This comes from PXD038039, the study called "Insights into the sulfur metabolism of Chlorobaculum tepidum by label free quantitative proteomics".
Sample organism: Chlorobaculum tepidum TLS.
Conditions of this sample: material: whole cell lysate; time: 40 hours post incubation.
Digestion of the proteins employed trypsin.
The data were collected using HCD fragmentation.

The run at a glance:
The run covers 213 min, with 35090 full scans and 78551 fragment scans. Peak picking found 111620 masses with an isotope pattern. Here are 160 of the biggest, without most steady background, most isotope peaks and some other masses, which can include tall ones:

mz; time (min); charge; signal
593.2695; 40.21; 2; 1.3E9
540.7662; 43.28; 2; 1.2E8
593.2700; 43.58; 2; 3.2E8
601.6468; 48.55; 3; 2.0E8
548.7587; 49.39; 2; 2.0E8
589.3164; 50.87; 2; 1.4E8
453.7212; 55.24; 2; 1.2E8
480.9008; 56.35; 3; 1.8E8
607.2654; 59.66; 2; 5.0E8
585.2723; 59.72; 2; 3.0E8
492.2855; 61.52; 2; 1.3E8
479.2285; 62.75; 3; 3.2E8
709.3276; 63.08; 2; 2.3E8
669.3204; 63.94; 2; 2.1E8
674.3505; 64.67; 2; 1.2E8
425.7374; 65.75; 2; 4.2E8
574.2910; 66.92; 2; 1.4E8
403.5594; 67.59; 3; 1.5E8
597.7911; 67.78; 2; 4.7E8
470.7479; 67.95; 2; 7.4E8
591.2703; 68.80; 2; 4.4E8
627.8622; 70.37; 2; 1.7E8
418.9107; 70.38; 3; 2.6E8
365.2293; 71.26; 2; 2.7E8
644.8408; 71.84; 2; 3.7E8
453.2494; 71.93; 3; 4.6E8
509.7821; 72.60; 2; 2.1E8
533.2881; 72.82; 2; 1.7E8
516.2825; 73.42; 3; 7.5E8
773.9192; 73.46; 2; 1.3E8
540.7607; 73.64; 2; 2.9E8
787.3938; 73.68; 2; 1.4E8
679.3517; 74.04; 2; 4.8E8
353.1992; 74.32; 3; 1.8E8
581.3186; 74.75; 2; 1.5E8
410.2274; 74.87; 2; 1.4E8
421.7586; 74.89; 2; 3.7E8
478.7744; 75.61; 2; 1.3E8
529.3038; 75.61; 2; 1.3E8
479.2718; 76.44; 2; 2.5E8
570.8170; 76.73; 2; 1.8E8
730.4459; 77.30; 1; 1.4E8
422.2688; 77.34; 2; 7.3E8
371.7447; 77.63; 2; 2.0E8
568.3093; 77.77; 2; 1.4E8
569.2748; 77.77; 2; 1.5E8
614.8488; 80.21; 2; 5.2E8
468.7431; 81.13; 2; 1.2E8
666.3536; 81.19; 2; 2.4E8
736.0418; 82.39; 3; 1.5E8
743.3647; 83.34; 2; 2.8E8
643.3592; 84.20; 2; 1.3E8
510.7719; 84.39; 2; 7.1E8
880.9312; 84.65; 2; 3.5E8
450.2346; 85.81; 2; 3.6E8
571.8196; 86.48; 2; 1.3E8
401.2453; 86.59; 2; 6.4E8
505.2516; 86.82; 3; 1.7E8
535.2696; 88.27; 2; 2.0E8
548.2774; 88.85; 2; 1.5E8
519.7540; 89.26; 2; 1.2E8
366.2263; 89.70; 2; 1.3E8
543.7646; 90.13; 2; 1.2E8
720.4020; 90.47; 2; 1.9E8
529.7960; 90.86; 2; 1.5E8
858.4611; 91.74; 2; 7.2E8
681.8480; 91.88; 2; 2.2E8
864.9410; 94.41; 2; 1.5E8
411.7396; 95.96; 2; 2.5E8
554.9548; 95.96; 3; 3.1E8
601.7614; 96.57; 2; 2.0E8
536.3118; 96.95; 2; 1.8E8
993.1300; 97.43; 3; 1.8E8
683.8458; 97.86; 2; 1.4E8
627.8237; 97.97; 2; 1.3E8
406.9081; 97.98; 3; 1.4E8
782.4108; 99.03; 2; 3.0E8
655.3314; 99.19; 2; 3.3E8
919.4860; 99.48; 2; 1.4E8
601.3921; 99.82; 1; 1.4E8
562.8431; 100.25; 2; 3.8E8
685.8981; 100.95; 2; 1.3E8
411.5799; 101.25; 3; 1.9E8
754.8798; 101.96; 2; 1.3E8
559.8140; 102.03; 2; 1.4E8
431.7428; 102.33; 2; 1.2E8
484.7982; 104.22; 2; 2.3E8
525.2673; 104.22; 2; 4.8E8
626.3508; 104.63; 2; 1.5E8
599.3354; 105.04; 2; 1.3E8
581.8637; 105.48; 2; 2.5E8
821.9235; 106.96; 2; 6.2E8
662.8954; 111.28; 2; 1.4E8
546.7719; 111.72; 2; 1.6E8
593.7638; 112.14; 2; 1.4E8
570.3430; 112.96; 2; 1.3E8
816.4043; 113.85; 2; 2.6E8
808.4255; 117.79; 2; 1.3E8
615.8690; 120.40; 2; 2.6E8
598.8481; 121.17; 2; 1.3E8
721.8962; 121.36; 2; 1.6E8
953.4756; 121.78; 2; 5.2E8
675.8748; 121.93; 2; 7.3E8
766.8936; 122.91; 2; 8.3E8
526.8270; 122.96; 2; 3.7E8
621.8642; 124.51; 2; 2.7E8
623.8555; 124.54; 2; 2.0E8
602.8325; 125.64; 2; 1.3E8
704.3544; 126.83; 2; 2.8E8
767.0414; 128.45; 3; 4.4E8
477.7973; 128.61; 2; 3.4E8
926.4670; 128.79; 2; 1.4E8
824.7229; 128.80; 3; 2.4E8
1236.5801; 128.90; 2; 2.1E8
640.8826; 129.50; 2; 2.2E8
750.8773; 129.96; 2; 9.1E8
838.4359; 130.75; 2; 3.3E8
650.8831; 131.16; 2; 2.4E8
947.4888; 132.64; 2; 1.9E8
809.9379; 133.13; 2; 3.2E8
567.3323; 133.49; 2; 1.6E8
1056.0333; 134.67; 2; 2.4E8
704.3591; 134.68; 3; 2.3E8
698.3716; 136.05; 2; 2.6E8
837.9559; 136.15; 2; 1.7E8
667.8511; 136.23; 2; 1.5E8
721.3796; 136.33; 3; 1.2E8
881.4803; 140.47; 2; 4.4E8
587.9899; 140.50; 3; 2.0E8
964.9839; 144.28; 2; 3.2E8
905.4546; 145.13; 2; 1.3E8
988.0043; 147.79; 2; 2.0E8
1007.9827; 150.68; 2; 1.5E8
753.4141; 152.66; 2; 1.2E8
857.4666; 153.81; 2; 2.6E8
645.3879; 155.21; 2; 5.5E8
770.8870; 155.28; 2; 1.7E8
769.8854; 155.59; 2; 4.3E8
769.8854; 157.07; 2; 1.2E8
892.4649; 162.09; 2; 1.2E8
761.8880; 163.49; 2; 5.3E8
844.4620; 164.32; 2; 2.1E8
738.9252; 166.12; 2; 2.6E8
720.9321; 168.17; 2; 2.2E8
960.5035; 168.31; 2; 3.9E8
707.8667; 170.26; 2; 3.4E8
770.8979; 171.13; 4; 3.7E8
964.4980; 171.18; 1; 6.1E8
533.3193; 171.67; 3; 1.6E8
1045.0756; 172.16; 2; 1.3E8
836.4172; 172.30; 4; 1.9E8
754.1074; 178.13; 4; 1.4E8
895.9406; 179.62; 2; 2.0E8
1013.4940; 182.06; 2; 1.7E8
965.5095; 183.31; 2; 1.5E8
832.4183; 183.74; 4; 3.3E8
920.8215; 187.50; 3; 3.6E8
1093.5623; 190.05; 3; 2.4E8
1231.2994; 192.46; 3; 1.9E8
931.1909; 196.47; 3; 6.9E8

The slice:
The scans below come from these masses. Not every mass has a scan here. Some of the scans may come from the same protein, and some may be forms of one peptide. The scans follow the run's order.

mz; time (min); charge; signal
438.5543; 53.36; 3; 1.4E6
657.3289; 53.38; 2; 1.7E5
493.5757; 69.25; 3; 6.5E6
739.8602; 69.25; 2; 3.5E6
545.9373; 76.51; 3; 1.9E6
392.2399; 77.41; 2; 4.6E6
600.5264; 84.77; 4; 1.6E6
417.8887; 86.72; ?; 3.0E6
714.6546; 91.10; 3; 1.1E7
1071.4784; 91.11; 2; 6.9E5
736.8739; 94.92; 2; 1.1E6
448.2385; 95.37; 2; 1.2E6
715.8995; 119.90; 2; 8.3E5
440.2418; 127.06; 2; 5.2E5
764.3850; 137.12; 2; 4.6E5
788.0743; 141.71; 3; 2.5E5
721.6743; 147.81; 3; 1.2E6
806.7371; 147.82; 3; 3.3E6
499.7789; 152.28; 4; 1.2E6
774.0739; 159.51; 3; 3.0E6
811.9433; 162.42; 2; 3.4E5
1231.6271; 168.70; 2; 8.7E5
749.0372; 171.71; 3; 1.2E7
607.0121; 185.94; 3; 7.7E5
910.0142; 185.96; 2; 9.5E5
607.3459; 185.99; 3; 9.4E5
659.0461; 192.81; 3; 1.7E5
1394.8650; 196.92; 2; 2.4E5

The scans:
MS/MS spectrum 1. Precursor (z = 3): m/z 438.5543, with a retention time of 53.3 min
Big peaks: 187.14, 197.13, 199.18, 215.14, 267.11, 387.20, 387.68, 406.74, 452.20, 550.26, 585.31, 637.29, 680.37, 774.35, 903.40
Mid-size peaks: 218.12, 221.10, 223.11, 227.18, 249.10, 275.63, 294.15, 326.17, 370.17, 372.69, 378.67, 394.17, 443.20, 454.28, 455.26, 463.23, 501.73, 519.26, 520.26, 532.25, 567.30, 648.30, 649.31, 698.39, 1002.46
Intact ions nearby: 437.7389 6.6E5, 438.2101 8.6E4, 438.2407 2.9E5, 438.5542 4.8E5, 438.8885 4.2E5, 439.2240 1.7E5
Peak annotations: y3 +PDR at 387.20, y4 +Y at 550.26, y4 2+ at 275.63, y5 +S at 637.29, y6 +H at 774.35, y6 2+ at 387.68, y7 +E at 903.40, y7 2+ at 452.20, y8 +V at 1002.46, y8 2+ at 501.73, b2 +LT at 215.14, y3-NH3 at 370.17, y4-H2O at 532.25, y6-H2O 2+ at 378.67, y7-H2O 2+ at 443.20, b2-H2O at 197.13, a2 at 187.14, int. EH-H2O at 249.10, int. EH at 267.11, int. PVE at 326.17, int. PVEH at 463.23
Putative peptide: LTPVEHSYPDR (99%)
Source protein: 8-oxo-dGTP diphosphatase (CT0687, Q8KEK1)

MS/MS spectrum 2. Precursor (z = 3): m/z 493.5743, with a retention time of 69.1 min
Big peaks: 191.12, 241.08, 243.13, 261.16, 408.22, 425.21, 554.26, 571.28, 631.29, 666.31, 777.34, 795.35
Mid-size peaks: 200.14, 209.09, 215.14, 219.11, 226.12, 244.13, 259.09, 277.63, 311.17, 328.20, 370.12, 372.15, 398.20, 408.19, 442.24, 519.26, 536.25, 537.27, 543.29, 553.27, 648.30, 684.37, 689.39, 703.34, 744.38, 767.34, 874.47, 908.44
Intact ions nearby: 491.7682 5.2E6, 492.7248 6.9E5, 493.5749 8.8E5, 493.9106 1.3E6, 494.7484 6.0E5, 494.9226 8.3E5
Peak annotations: y2 +NK at 261.16, y3 +F at 408.22, y4 +E at 537.27, y5 +E at 666.31, y6 +E at 795.35, y7 +I at 908.44, b2 +KA at 200.14, b3 +Q at 328.20, b4 +N at 442.24, b5 +E at 571.28, b6 +I at 684.37, b9 2+ +EEE at 536.25, y2-NH3 at 244.13, y4-H2O at 519.26, y5-H2O at 648.30, y6-H2O at 777.34, y10-H2O 2+ at 631.29, b3-NH3 at 311.17, b4-NH3 at 425.21, b5-H2O at 553.27, b5-NH3 at 554.26, b5-NH3 2+ at 277.63, b7-H2O 2+ at 398.20, a5 at 543.29, int. EI-CO at 215.14, int. EE-H2O at 241.08, int. EI at 243.13, int. EE at 259.09, int. QNE at 372.15
Putative peptide: KAQNEIEEEFNK (99%)
Source protein: Sec-independent protein translocase protein TatA (tatA, Q8KC14)

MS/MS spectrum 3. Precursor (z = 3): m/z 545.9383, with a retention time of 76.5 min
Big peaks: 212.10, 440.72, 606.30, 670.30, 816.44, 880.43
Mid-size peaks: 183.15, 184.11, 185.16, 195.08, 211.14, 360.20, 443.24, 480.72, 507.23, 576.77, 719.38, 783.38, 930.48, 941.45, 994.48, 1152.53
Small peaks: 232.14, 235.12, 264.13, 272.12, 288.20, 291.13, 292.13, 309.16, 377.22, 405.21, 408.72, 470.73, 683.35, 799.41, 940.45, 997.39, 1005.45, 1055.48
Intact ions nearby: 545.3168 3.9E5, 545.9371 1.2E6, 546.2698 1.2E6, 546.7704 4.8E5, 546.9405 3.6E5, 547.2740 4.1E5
Peak annotations: y2 +LR at 288.20, y5 +HEE at 683.35, y8 +AGE at 940.45, y8 2+ at 470.73, y9 +D at 1055.48, y10 +P at 1152.53, y10 2+ at 576.77, a2 at 185.16
Putative peptide: IVDGVPDAGEHEELR (90%)
Source protein: 8-oxo-dGTP diphosphatase (CT0687, Q8KEK1)

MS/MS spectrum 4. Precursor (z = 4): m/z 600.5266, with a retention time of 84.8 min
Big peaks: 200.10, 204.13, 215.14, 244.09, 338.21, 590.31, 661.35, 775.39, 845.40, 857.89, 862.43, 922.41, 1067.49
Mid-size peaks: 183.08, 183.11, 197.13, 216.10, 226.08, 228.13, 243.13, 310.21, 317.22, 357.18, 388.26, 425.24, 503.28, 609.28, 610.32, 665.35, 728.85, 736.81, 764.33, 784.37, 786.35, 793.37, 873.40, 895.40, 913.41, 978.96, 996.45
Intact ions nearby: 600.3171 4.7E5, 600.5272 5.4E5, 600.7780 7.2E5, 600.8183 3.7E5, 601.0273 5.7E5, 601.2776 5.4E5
Peak annotations: y6 at 665.35, y8 +DD at 895.40, y9 +T at 996.45, y10 +A at 1067.49, y13 2+ +FNK at 728.85, y14 2+ +E at 793.37, y15 2+ +E at 857.89, y16 2+ +E at 922.41, y17 2+ +I at 978.96, b2 +AQ at 200.10, y14-H2O 2+ at 784.37, y16-H2O 2+ at 913.41, b2-NH3 at 183.08, int. NEI at 357.18
Putative peptide: AQNEIEEEFNKATDDSSSKEK (99%)
Source protein: Sec-independent protein translocase protein TatA (tatA, Q8KC14)

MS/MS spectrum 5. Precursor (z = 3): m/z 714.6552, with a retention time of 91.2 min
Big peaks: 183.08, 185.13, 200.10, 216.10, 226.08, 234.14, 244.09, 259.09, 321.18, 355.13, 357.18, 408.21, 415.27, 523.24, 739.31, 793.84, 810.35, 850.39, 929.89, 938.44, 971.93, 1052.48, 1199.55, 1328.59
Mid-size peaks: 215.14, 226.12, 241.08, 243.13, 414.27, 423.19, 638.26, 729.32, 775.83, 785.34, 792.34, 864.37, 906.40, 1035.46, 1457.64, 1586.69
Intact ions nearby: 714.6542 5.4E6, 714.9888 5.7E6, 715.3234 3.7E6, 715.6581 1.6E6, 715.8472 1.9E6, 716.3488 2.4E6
Compared with scan 4, the neutral mass is about 257.13 Da lighter. Recurring here: that scan's b2. Shifted by that mass, divided by the ion's charge: scan 4's y6 to 408.21 (y4 here), y8 to 638.26 (y6 here), y9 to 739.31 (y7 here), y10 to 810.35 (y8 here), y15 2+ to 729.32 (y13 2+ here).
Peak annotations: y2 +SK at 234.14, y3 +S at 321.18, y4 +S at 408.21, y5 +D at 523.24, y6 +D at 638.26, y7 +T at 739.31, y8 +A at 810.35, y9 +K at 938.44, y10 +N at 1052.48, y11 +F at 1199.55, y12 +E at 1328.59, y13 +E at 1457.64, y13 2+ at 729.32, y14 +E at 1586.69, y14 2+ at 793.84, y15 2+ +I at 850.39, y17 2+ +NE at 971.93, b2 +AQ at 200.10, y8-H2O at 792.34, y10-NH3 at 1035.46, y14-NH3 2+ at 785.34, b2-NH3 at 183.08, int. EI-CO at 215.14, int. NE-CO at 216.10, int. NE-H2O at 226.08, int. EE-H2O at 241.08, int. EI at 243.13, int. NE at 244.09, int. EE at 259.09, int. NEI at 357.18
Putative peptide: AQNEIEEEFNKATDDSSSK (99%)
Source protein: Sec-independent protein translocase protein TatA (tatA, Q8KC14)

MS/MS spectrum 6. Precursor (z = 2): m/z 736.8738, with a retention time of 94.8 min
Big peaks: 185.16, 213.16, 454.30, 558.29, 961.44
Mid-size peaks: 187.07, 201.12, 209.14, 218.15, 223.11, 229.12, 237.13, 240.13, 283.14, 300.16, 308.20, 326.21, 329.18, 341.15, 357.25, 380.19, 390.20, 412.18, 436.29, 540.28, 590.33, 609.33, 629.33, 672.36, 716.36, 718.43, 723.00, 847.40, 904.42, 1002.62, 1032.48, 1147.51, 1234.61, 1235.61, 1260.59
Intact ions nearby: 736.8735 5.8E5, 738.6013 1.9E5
Peak annotations: y2 +AK at 218.15, y4 +GD at 390.20, y6 +PA at 558.29, y7 +A at 629.33, y8 +S at 716.36, y9 +M at 847.40, y10 +G at 904.42, y11 +G at 961.44, y12 +A at 1032.48, y13 +D at 1147.51, y14 +L at 1260.59, b2 +LV at 213.16, y2-NH3 at 201.12, y6-H2O at 540.28, a2 at 185.16, int. DA at 187.07, int. LD at 229.12, int. APA at 240.13, int. LDA at 300.16, int. PAGD at 341.15, int. PAGDA at 412.18
Putative peptide: LVLDAGGMSAPAGDAK (99%)
Source protein: Glycosyl transferase family 1 domain-containing protein (CT2204, Q8KAF8)

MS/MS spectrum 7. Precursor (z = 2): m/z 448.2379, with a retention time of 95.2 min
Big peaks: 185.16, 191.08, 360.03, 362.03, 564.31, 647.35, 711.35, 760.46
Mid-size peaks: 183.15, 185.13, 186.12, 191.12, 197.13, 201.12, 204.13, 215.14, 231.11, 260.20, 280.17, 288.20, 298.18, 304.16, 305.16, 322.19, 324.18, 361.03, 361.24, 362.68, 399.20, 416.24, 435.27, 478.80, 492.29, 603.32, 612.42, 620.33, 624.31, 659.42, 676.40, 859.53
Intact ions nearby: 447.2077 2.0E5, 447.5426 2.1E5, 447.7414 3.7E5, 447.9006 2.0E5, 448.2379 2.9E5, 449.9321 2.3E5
Peak annotations: y2 +FR at 322.19, y3 +L at 435.27, y4 +E at 564.31, y5 +M(+15.99) at 711.35, b2 +AI at 185.13, y2-NH3 at 305.16, y5-CH4SO at 647.35, parent-CH4SO 2+ at 416.24
Putative peptide: AIM(+15.99)ELFR (99%)
Source protein: Glycosyl transferase family 1 domain-containing protein (CT2204, Q8KAF8)

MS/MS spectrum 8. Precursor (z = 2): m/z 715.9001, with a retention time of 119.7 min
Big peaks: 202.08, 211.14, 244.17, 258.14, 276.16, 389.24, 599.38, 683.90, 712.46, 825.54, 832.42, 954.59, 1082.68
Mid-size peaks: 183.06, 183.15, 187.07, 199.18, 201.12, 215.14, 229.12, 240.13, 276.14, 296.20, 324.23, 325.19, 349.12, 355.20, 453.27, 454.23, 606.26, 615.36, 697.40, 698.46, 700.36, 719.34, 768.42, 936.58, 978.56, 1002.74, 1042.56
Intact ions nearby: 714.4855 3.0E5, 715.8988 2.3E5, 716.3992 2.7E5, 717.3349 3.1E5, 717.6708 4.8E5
Peak annotations: no assignments
Putative peptide: unassigned

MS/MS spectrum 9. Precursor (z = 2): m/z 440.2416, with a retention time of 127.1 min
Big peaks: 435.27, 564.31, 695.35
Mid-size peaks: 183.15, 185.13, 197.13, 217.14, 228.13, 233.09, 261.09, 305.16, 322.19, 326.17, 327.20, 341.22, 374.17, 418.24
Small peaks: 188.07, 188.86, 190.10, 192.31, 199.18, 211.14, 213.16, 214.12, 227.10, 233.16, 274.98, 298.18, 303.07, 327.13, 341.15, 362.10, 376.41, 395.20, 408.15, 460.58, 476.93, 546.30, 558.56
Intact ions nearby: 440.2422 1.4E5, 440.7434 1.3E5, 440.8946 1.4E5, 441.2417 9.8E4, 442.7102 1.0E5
Relative to scan 7, the neutral mass is about 15.99 Da lighter. Recurring here: that scan's b2, y2, y3 and y4. Moved by the same mass: that scan's y5 to 695.35.
Peak annotations: y2 +FR at 322.19, y3 +L at 435.27, y4 +E at 564.31, y5 +M at 695.35, b2 +AI at 185.13, y2-NH3 at 305.16, y3-NH3 at 418.24, y4-H2O at 546.30, int. ME-CO at 233.09, int. ME at 261.09, int. IME at 374.17
Putative peptide: AIMELFR (99%)
Source protein: Glycosyl transferase family 1 domain-containing protein (CT2204, Q8KAF8)

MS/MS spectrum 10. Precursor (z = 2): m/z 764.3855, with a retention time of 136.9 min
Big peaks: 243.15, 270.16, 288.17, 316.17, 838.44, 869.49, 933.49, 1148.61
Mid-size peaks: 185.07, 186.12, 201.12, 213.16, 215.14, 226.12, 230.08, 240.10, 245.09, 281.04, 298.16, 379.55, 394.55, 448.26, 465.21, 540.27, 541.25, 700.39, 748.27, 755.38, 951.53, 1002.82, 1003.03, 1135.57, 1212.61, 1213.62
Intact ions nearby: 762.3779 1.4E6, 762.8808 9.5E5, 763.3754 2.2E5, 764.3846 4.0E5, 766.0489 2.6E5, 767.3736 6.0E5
Peak annotations: no assignments
Putative peptide: not identified

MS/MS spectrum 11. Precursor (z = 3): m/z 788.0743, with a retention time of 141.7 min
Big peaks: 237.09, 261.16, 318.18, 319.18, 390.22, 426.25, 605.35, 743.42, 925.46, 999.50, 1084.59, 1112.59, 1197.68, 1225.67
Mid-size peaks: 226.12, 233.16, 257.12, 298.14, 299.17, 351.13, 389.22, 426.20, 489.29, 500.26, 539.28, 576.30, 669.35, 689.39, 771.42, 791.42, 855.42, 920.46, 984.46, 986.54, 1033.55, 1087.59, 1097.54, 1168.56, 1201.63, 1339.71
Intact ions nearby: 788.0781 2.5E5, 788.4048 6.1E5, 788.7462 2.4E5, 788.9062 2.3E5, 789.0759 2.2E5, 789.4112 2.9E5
Peak annotations: y5 at 669.35, y7 +GE at 855.42, y8 +E at 984.46, y9 +I at 1097.54, b3 +PAE at 298.14, b4 +Q at 426.20, b5 +I at 539.28, b9 at 925.46, y5-CH4SO at 605.35, y7-CH4SO at 791.42, y8-CH4SO at 920.46, y9-CH4SO at 1033.55
Putative peptide: PAEQITVADIGVAIEGEPHLM(+15.99)R (85%)
Source protein: Rrf2 family protein (CT0525, Q8KF07)

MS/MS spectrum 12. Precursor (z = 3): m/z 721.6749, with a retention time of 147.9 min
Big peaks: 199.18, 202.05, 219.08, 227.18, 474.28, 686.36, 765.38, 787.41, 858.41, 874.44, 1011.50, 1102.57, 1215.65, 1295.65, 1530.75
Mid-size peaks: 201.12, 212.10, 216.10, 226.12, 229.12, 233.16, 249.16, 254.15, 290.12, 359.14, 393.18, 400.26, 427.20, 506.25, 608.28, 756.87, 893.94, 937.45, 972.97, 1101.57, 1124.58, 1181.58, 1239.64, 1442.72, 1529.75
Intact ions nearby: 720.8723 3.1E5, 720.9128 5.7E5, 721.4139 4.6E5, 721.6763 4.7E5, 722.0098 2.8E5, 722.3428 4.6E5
Peak annotations: y3 +WLR at 474.28, y5 +PD at 686.36, y6 +T at 787.41, y7 +S at 874.44, y8 +H at 1011.50, y8 2+ at 506.25, y9 +L at 1124.58, y11 +GN at 1295.65, y12 +F at 1442.72, y13 +S at 1529.75, y13 2+ at 765.38, y14 2+ +W at 858.41, y15 2+ +A at 893.94, y16 2+ +S at 937.45, y17 2+ +A at 972.97, b2 +AM(+15.99) at 219.08, b3 +A at 290.12, b3-CH4SO at 226.12, b4-H2O at 359.14, y13 isotope at 1530.75
Putative peptide: AM(+15.99)ASAWSFGNLHSTPDWLR (99%)
Source protein: Glycosyl transferase family 1 domain-containing protein (CT2204, Q8KAF8)

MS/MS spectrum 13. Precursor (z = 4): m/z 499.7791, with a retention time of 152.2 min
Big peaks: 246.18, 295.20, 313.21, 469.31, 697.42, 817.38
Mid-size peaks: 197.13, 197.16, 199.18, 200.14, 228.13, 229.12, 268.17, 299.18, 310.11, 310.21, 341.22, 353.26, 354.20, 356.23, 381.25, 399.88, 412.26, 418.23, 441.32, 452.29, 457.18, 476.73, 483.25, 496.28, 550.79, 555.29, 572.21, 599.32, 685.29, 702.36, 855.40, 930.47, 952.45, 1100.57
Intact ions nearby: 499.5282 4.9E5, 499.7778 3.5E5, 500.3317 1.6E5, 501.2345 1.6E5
Peak annotations: no assignments
Putative peptide: not identified
Seems to contain ions of: KINIIDTPGLLDFHGDVK, charge 4, m/z 499.53; its peaks: y2 at 246.18, b3 at 356.23, y4 at 418.23, b4 at 469.31, y5 at 555.29, b6 at 697.42, y6 at 702.36, y7 at 817.38, y8 at 930.47, y10 at 1100.57

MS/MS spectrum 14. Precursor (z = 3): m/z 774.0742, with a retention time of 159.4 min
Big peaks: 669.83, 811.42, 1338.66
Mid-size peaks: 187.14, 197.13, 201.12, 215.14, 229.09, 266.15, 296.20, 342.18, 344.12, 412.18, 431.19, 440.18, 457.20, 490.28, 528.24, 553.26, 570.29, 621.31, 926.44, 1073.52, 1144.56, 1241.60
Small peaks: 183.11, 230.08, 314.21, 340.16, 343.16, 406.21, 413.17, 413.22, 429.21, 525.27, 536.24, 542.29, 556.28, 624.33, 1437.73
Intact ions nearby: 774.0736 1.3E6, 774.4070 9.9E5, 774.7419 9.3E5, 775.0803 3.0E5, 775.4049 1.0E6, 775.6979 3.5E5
Peak annotations: y4 at 490.28, y7 +PSH at 811.42, y7 2+ at 406.21, y8 +D at 926.44, y9 +F at 1073.52, y10 +A at 1144.56, y11 +P at 1241.60, y11 2+ at 621.31, y12 +P at 1338.66, y12 2+ at 669.83, y13 +V at 1437.73, b3 +LDN at 343.16, b4 +N at 457.20, b5 +L at 570.29, b4-NH3 at 440.18, b5-NH3 at 553.26, a2 at 201.12, a4 at 429.21, a5 at 542.29, int. TI-CO at 187.14, int. VP at 197.13, int. TI at 215.14, int. NN at 229.09, int. DN at 230.08, int. PPA at 266.15, int. LVT-H2O at 296.20, int. LVT at 314.21, int. NNL at 342.18, int. DNN at 344.12, int. PPAF at 413.22, int. PAFD at 431.19, int. PPAFD at 528.24
Putative peptide: LDNNLVTIVPPAFDPSHPAFR (99%)
Source protein: Glycosyl transferase family 1 domain-containing protein (CT2204, Q8KAF8)

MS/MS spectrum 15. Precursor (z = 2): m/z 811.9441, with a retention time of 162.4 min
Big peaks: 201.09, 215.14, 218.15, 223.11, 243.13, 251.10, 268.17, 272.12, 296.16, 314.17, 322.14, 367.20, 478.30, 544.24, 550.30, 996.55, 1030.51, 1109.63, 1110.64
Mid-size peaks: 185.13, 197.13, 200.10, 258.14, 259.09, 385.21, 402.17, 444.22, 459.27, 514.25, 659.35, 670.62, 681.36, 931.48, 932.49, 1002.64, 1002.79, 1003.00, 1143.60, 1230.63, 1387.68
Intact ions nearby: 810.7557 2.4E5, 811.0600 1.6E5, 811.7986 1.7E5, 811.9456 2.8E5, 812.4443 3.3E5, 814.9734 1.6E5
Peak annotations: y2 +AK at 218.15, y4 +FL at 478.30, y9 at 996.55, y10 +I at 1109.63, b2 +EL at 243.13, b3 +A at 314.17, b4 +A at 385.21, b5 +E at 514.25, b3-H2O at 296.16, b4-H2O at 367.20, a2 at 215.14, int. AAE at 272.12
Putative peptide: ELAAEIGFSQVFLAK (99%)
Source protein: Rrf2 family protein (CT0525, Q8KF07)

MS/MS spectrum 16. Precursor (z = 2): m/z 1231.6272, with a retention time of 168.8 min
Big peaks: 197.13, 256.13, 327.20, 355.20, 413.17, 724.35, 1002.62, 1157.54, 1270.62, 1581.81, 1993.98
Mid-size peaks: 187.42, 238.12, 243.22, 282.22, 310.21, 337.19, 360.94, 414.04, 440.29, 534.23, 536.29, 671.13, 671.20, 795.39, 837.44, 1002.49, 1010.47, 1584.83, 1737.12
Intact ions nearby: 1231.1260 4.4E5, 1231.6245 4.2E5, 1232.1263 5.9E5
Peak annotations: no assignments
Putative peptide: no peptide assigned

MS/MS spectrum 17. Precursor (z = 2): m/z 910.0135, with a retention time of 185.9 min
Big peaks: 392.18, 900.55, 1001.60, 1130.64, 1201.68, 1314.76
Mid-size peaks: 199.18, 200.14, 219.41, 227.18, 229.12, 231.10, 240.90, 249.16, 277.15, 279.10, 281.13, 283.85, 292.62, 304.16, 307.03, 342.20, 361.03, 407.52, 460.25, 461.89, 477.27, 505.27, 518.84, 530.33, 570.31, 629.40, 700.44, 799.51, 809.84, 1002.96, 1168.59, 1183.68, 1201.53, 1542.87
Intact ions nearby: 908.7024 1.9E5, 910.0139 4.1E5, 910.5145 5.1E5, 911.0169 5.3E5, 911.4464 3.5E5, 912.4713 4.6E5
Peak annotations: y2 +ER at 304.16, y4 +LL at 530.33, y5 +V at 629.40, y6 +A at 700.44, y7 +V at 799.51, y8 +T at 900.55, y9 +T at 1001.60, y10 +E at 1130.64, y11 +A at 1201.68, y12 +L at 1314.76, y14 +DL at 1542.87, b2 +IY at 277.15, b3 +D at 392.18, b4 +L at 505.27, y11-H2O at 1183.68, a2 at 249.16, a4 at 477.27, int. LL-CO at 199.18, int. LL at 227.18, int. DL at 229.12, int. ET at 231.10, int. YD at 279.10, int. DLL at 342.20
Putative peptide: IYDLLAETTVAVLLER (99%)
Source protein: Rrf2 family protein (CT0525, Q8KF07)

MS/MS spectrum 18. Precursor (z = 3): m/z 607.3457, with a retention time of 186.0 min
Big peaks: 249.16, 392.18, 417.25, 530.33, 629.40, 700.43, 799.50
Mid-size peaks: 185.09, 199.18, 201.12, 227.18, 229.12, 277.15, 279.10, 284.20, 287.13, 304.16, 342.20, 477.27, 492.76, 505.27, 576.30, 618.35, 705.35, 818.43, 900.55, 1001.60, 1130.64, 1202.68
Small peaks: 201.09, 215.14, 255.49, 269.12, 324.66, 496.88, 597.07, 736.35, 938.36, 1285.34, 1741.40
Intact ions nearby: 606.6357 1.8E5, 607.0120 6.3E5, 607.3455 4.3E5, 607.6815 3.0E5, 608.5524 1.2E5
Peak annotations: y2 +ER at 304.16, y3 +L at 417.25, y4 +L at 530.33, y5 +V at 629.40, y6 +A at 700.43, y7 +V at 799.50, y8 +T at 900.55, y9 +T at 1001.60, y10 +E at 1130.64, b2 +IY at 277.15, b3 +D at 392.18, b4 +L at 505.27, b5 +L at 618.35, b7 +AE at 818.43, y2-NH3 at 287.13, a2 at 249.16, a4 at 477.27, int. LL-CO at 199.18, int. AE at 201.09, int. TV at 201.12, int. LL at 227.18, int. DL at 229.12, int. YD at 279.10, int. AVL at 284.20, int. DLL at 342.20
Putative peptide: IYDLLAETTVAVLLER isolated at M+1 (99%)
Source protein: Rrf2 family protein (CT0525, Q8KF07)

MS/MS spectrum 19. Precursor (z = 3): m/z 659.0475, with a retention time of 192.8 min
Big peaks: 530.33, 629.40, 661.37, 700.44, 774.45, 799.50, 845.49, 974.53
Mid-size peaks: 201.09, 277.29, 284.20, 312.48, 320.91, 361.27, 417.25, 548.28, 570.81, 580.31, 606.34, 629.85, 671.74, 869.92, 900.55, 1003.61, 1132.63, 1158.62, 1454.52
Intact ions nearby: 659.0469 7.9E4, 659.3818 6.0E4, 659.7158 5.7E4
Relative to scan 17, this peptide measures about 156.11 Da heavier. The peaks in common include that scan's y4, y5, y6, y7 and y8. Shifted by that mass: that scan's b3 to 548.28 (b4 here), b4 to 661.37 (b5 here).
Peak annotations: y3 +LER at 417.25, y4 +L at 530.33, y5 +V at 629.40, y6 +A at 700.44, y7 +V at 799.50, y8 +T at 900.55, b4 at 548.28, b5 +L at 661.37, b6 +L at 774.45, b7 +A at 845.49, b8 +E at 974.53, b10-H2O at 1158.62, int. AE at 201.09, int. AVL at 284.20
Putative peptide: RIYDLLAETTVAVLLER (99%)
Source protein: Rrf2 family protein (CT0525, Q8KF07)

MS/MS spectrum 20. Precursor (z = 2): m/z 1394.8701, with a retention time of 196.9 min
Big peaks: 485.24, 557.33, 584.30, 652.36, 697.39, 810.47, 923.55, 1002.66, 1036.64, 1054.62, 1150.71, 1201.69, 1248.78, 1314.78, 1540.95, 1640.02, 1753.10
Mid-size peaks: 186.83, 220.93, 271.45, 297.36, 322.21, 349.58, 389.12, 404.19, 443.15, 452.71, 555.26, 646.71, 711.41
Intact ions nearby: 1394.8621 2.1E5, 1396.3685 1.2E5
Peak annotations: y5 at 557.33, y10 at 1054.62, y11 +F at 1201.69, y12 +L at 1314.78, y14 +LL at 1540.95, y15 +V at 1640.02, y16 +I at 1753.10, b5 at 485.24, b6 +V at 584.30, b7 +L at 697.39, b8 +I at 810.47, b9 +L at 923.55, b10 +L at 1036.64, b12 +IV at 1248.78, int. FGAQ at 404.19
Putative peptide: GGQELVLILLIVLLLFGAQKLPELAK (90%)
Source protein: Sec-independent protein translocase protein TatA (tatA, Q8KC14)

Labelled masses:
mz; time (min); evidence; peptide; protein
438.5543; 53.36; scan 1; LTPVEHSYPDR; 8-oxo-dGTP diphosphatase (Q8KEK1)
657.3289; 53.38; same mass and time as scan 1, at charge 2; LTPVEHSYPDR; 8-oxo-dGTP diphosphatase (Q8KEK1)
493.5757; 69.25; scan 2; KAQNEIEEEFNK; tatA
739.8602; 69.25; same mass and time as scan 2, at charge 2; KAQNEIEEEFNK; tatA
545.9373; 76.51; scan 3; IVDGVPDAGEHEELR; 8-oxo-dGTP diphosphatase (Q8KEK1)
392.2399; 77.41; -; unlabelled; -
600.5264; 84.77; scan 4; AQNEIEEEFNKATDDSSSKEK; tatA
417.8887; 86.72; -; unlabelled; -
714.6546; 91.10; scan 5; AQNEIEEEFNKATDDSSSK; tatA
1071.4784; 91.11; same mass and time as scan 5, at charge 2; AQNEIEEEFNKATDDSSSK; tatA
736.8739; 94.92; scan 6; LVLDAGGMSAPAGDAK; Glycosyl transferase family 1 domain-containing protein (Q8KAF8)
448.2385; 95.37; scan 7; AIM(+15.99)ELFR; Glycosyl transferase family 1 domain-containing protein (Q8KAF8)
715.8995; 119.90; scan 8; unlabelled; -
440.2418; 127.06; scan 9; AIMELFR; Glycosyl transferase family 1 domain-containing protein (Q8KAF8)
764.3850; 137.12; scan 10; unlabelled; -
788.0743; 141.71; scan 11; PAEQITVADIGVAIEGEPHLM(+15.99)R; Rrf2 family protein (Q8KF07)
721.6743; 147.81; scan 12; AM(+15.99)ASAWSFGNLHSTPDWLR; Glycosyl transferase family 1 domain-containing protein (Q8KAF8)
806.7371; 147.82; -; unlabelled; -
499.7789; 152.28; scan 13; unlabelled; -
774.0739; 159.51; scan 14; LDNNLVTIVPPAFDPSHPAFR; Glycosyl transferase family 1 domain-containing protein (Q8KAF8)
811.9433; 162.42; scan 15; ELAAEIGFSQVFLAK; Rrf2 family protein (Q8KF07)
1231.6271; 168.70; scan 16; unlabelled; -
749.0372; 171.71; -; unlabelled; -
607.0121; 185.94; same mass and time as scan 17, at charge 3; IYDLLAETTVAVLLER; Rrf2 family protein (Q8KF07)
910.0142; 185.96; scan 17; IYDLLAETTVAVLLER; Rrf2 family protein (Q8KF07)
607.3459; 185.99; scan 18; IYDLLAETTVAVLLER isolated at M+1; Rrf2 family protein (Q8KF07)
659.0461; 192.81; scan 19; RIYDLLAETTVAVLLER; Rrf2 family protein (Q8KF07)
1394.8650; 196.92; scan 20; GGQELVLILLIVLLLFGAQKLPELAK; tatA

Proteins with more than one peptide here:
- Scans 1 and 3: 2 peptides of 8-oxo-dGTP diphosphatase (CT0687, Q8KEK1). These scans cover residues 67-77 and 88-102 of its 144 residues.
- Scans 2, 4, 5 and 20: 4 peptides of Sec-independent protein translocase protein TatA (tatA, Q8KC14). These scans cover residues 5-30 and 41-62 of its 67 residues.
- Scans 6, 7, 9, 12 and 14: 4 peptides of Glycosyl transferase family 1 domain-containing protein (CT2204, Q8KAF8). These scans cover residues 212-232 and 364-405 of its 427 residues.
- Scans 11, 15, 17, 18 and 19: 4 peptides of Rrf2 family protein (CT0525, Q8KF07). These scans cover residues 31-45, 71-92 and 118-134 of its 136 residues.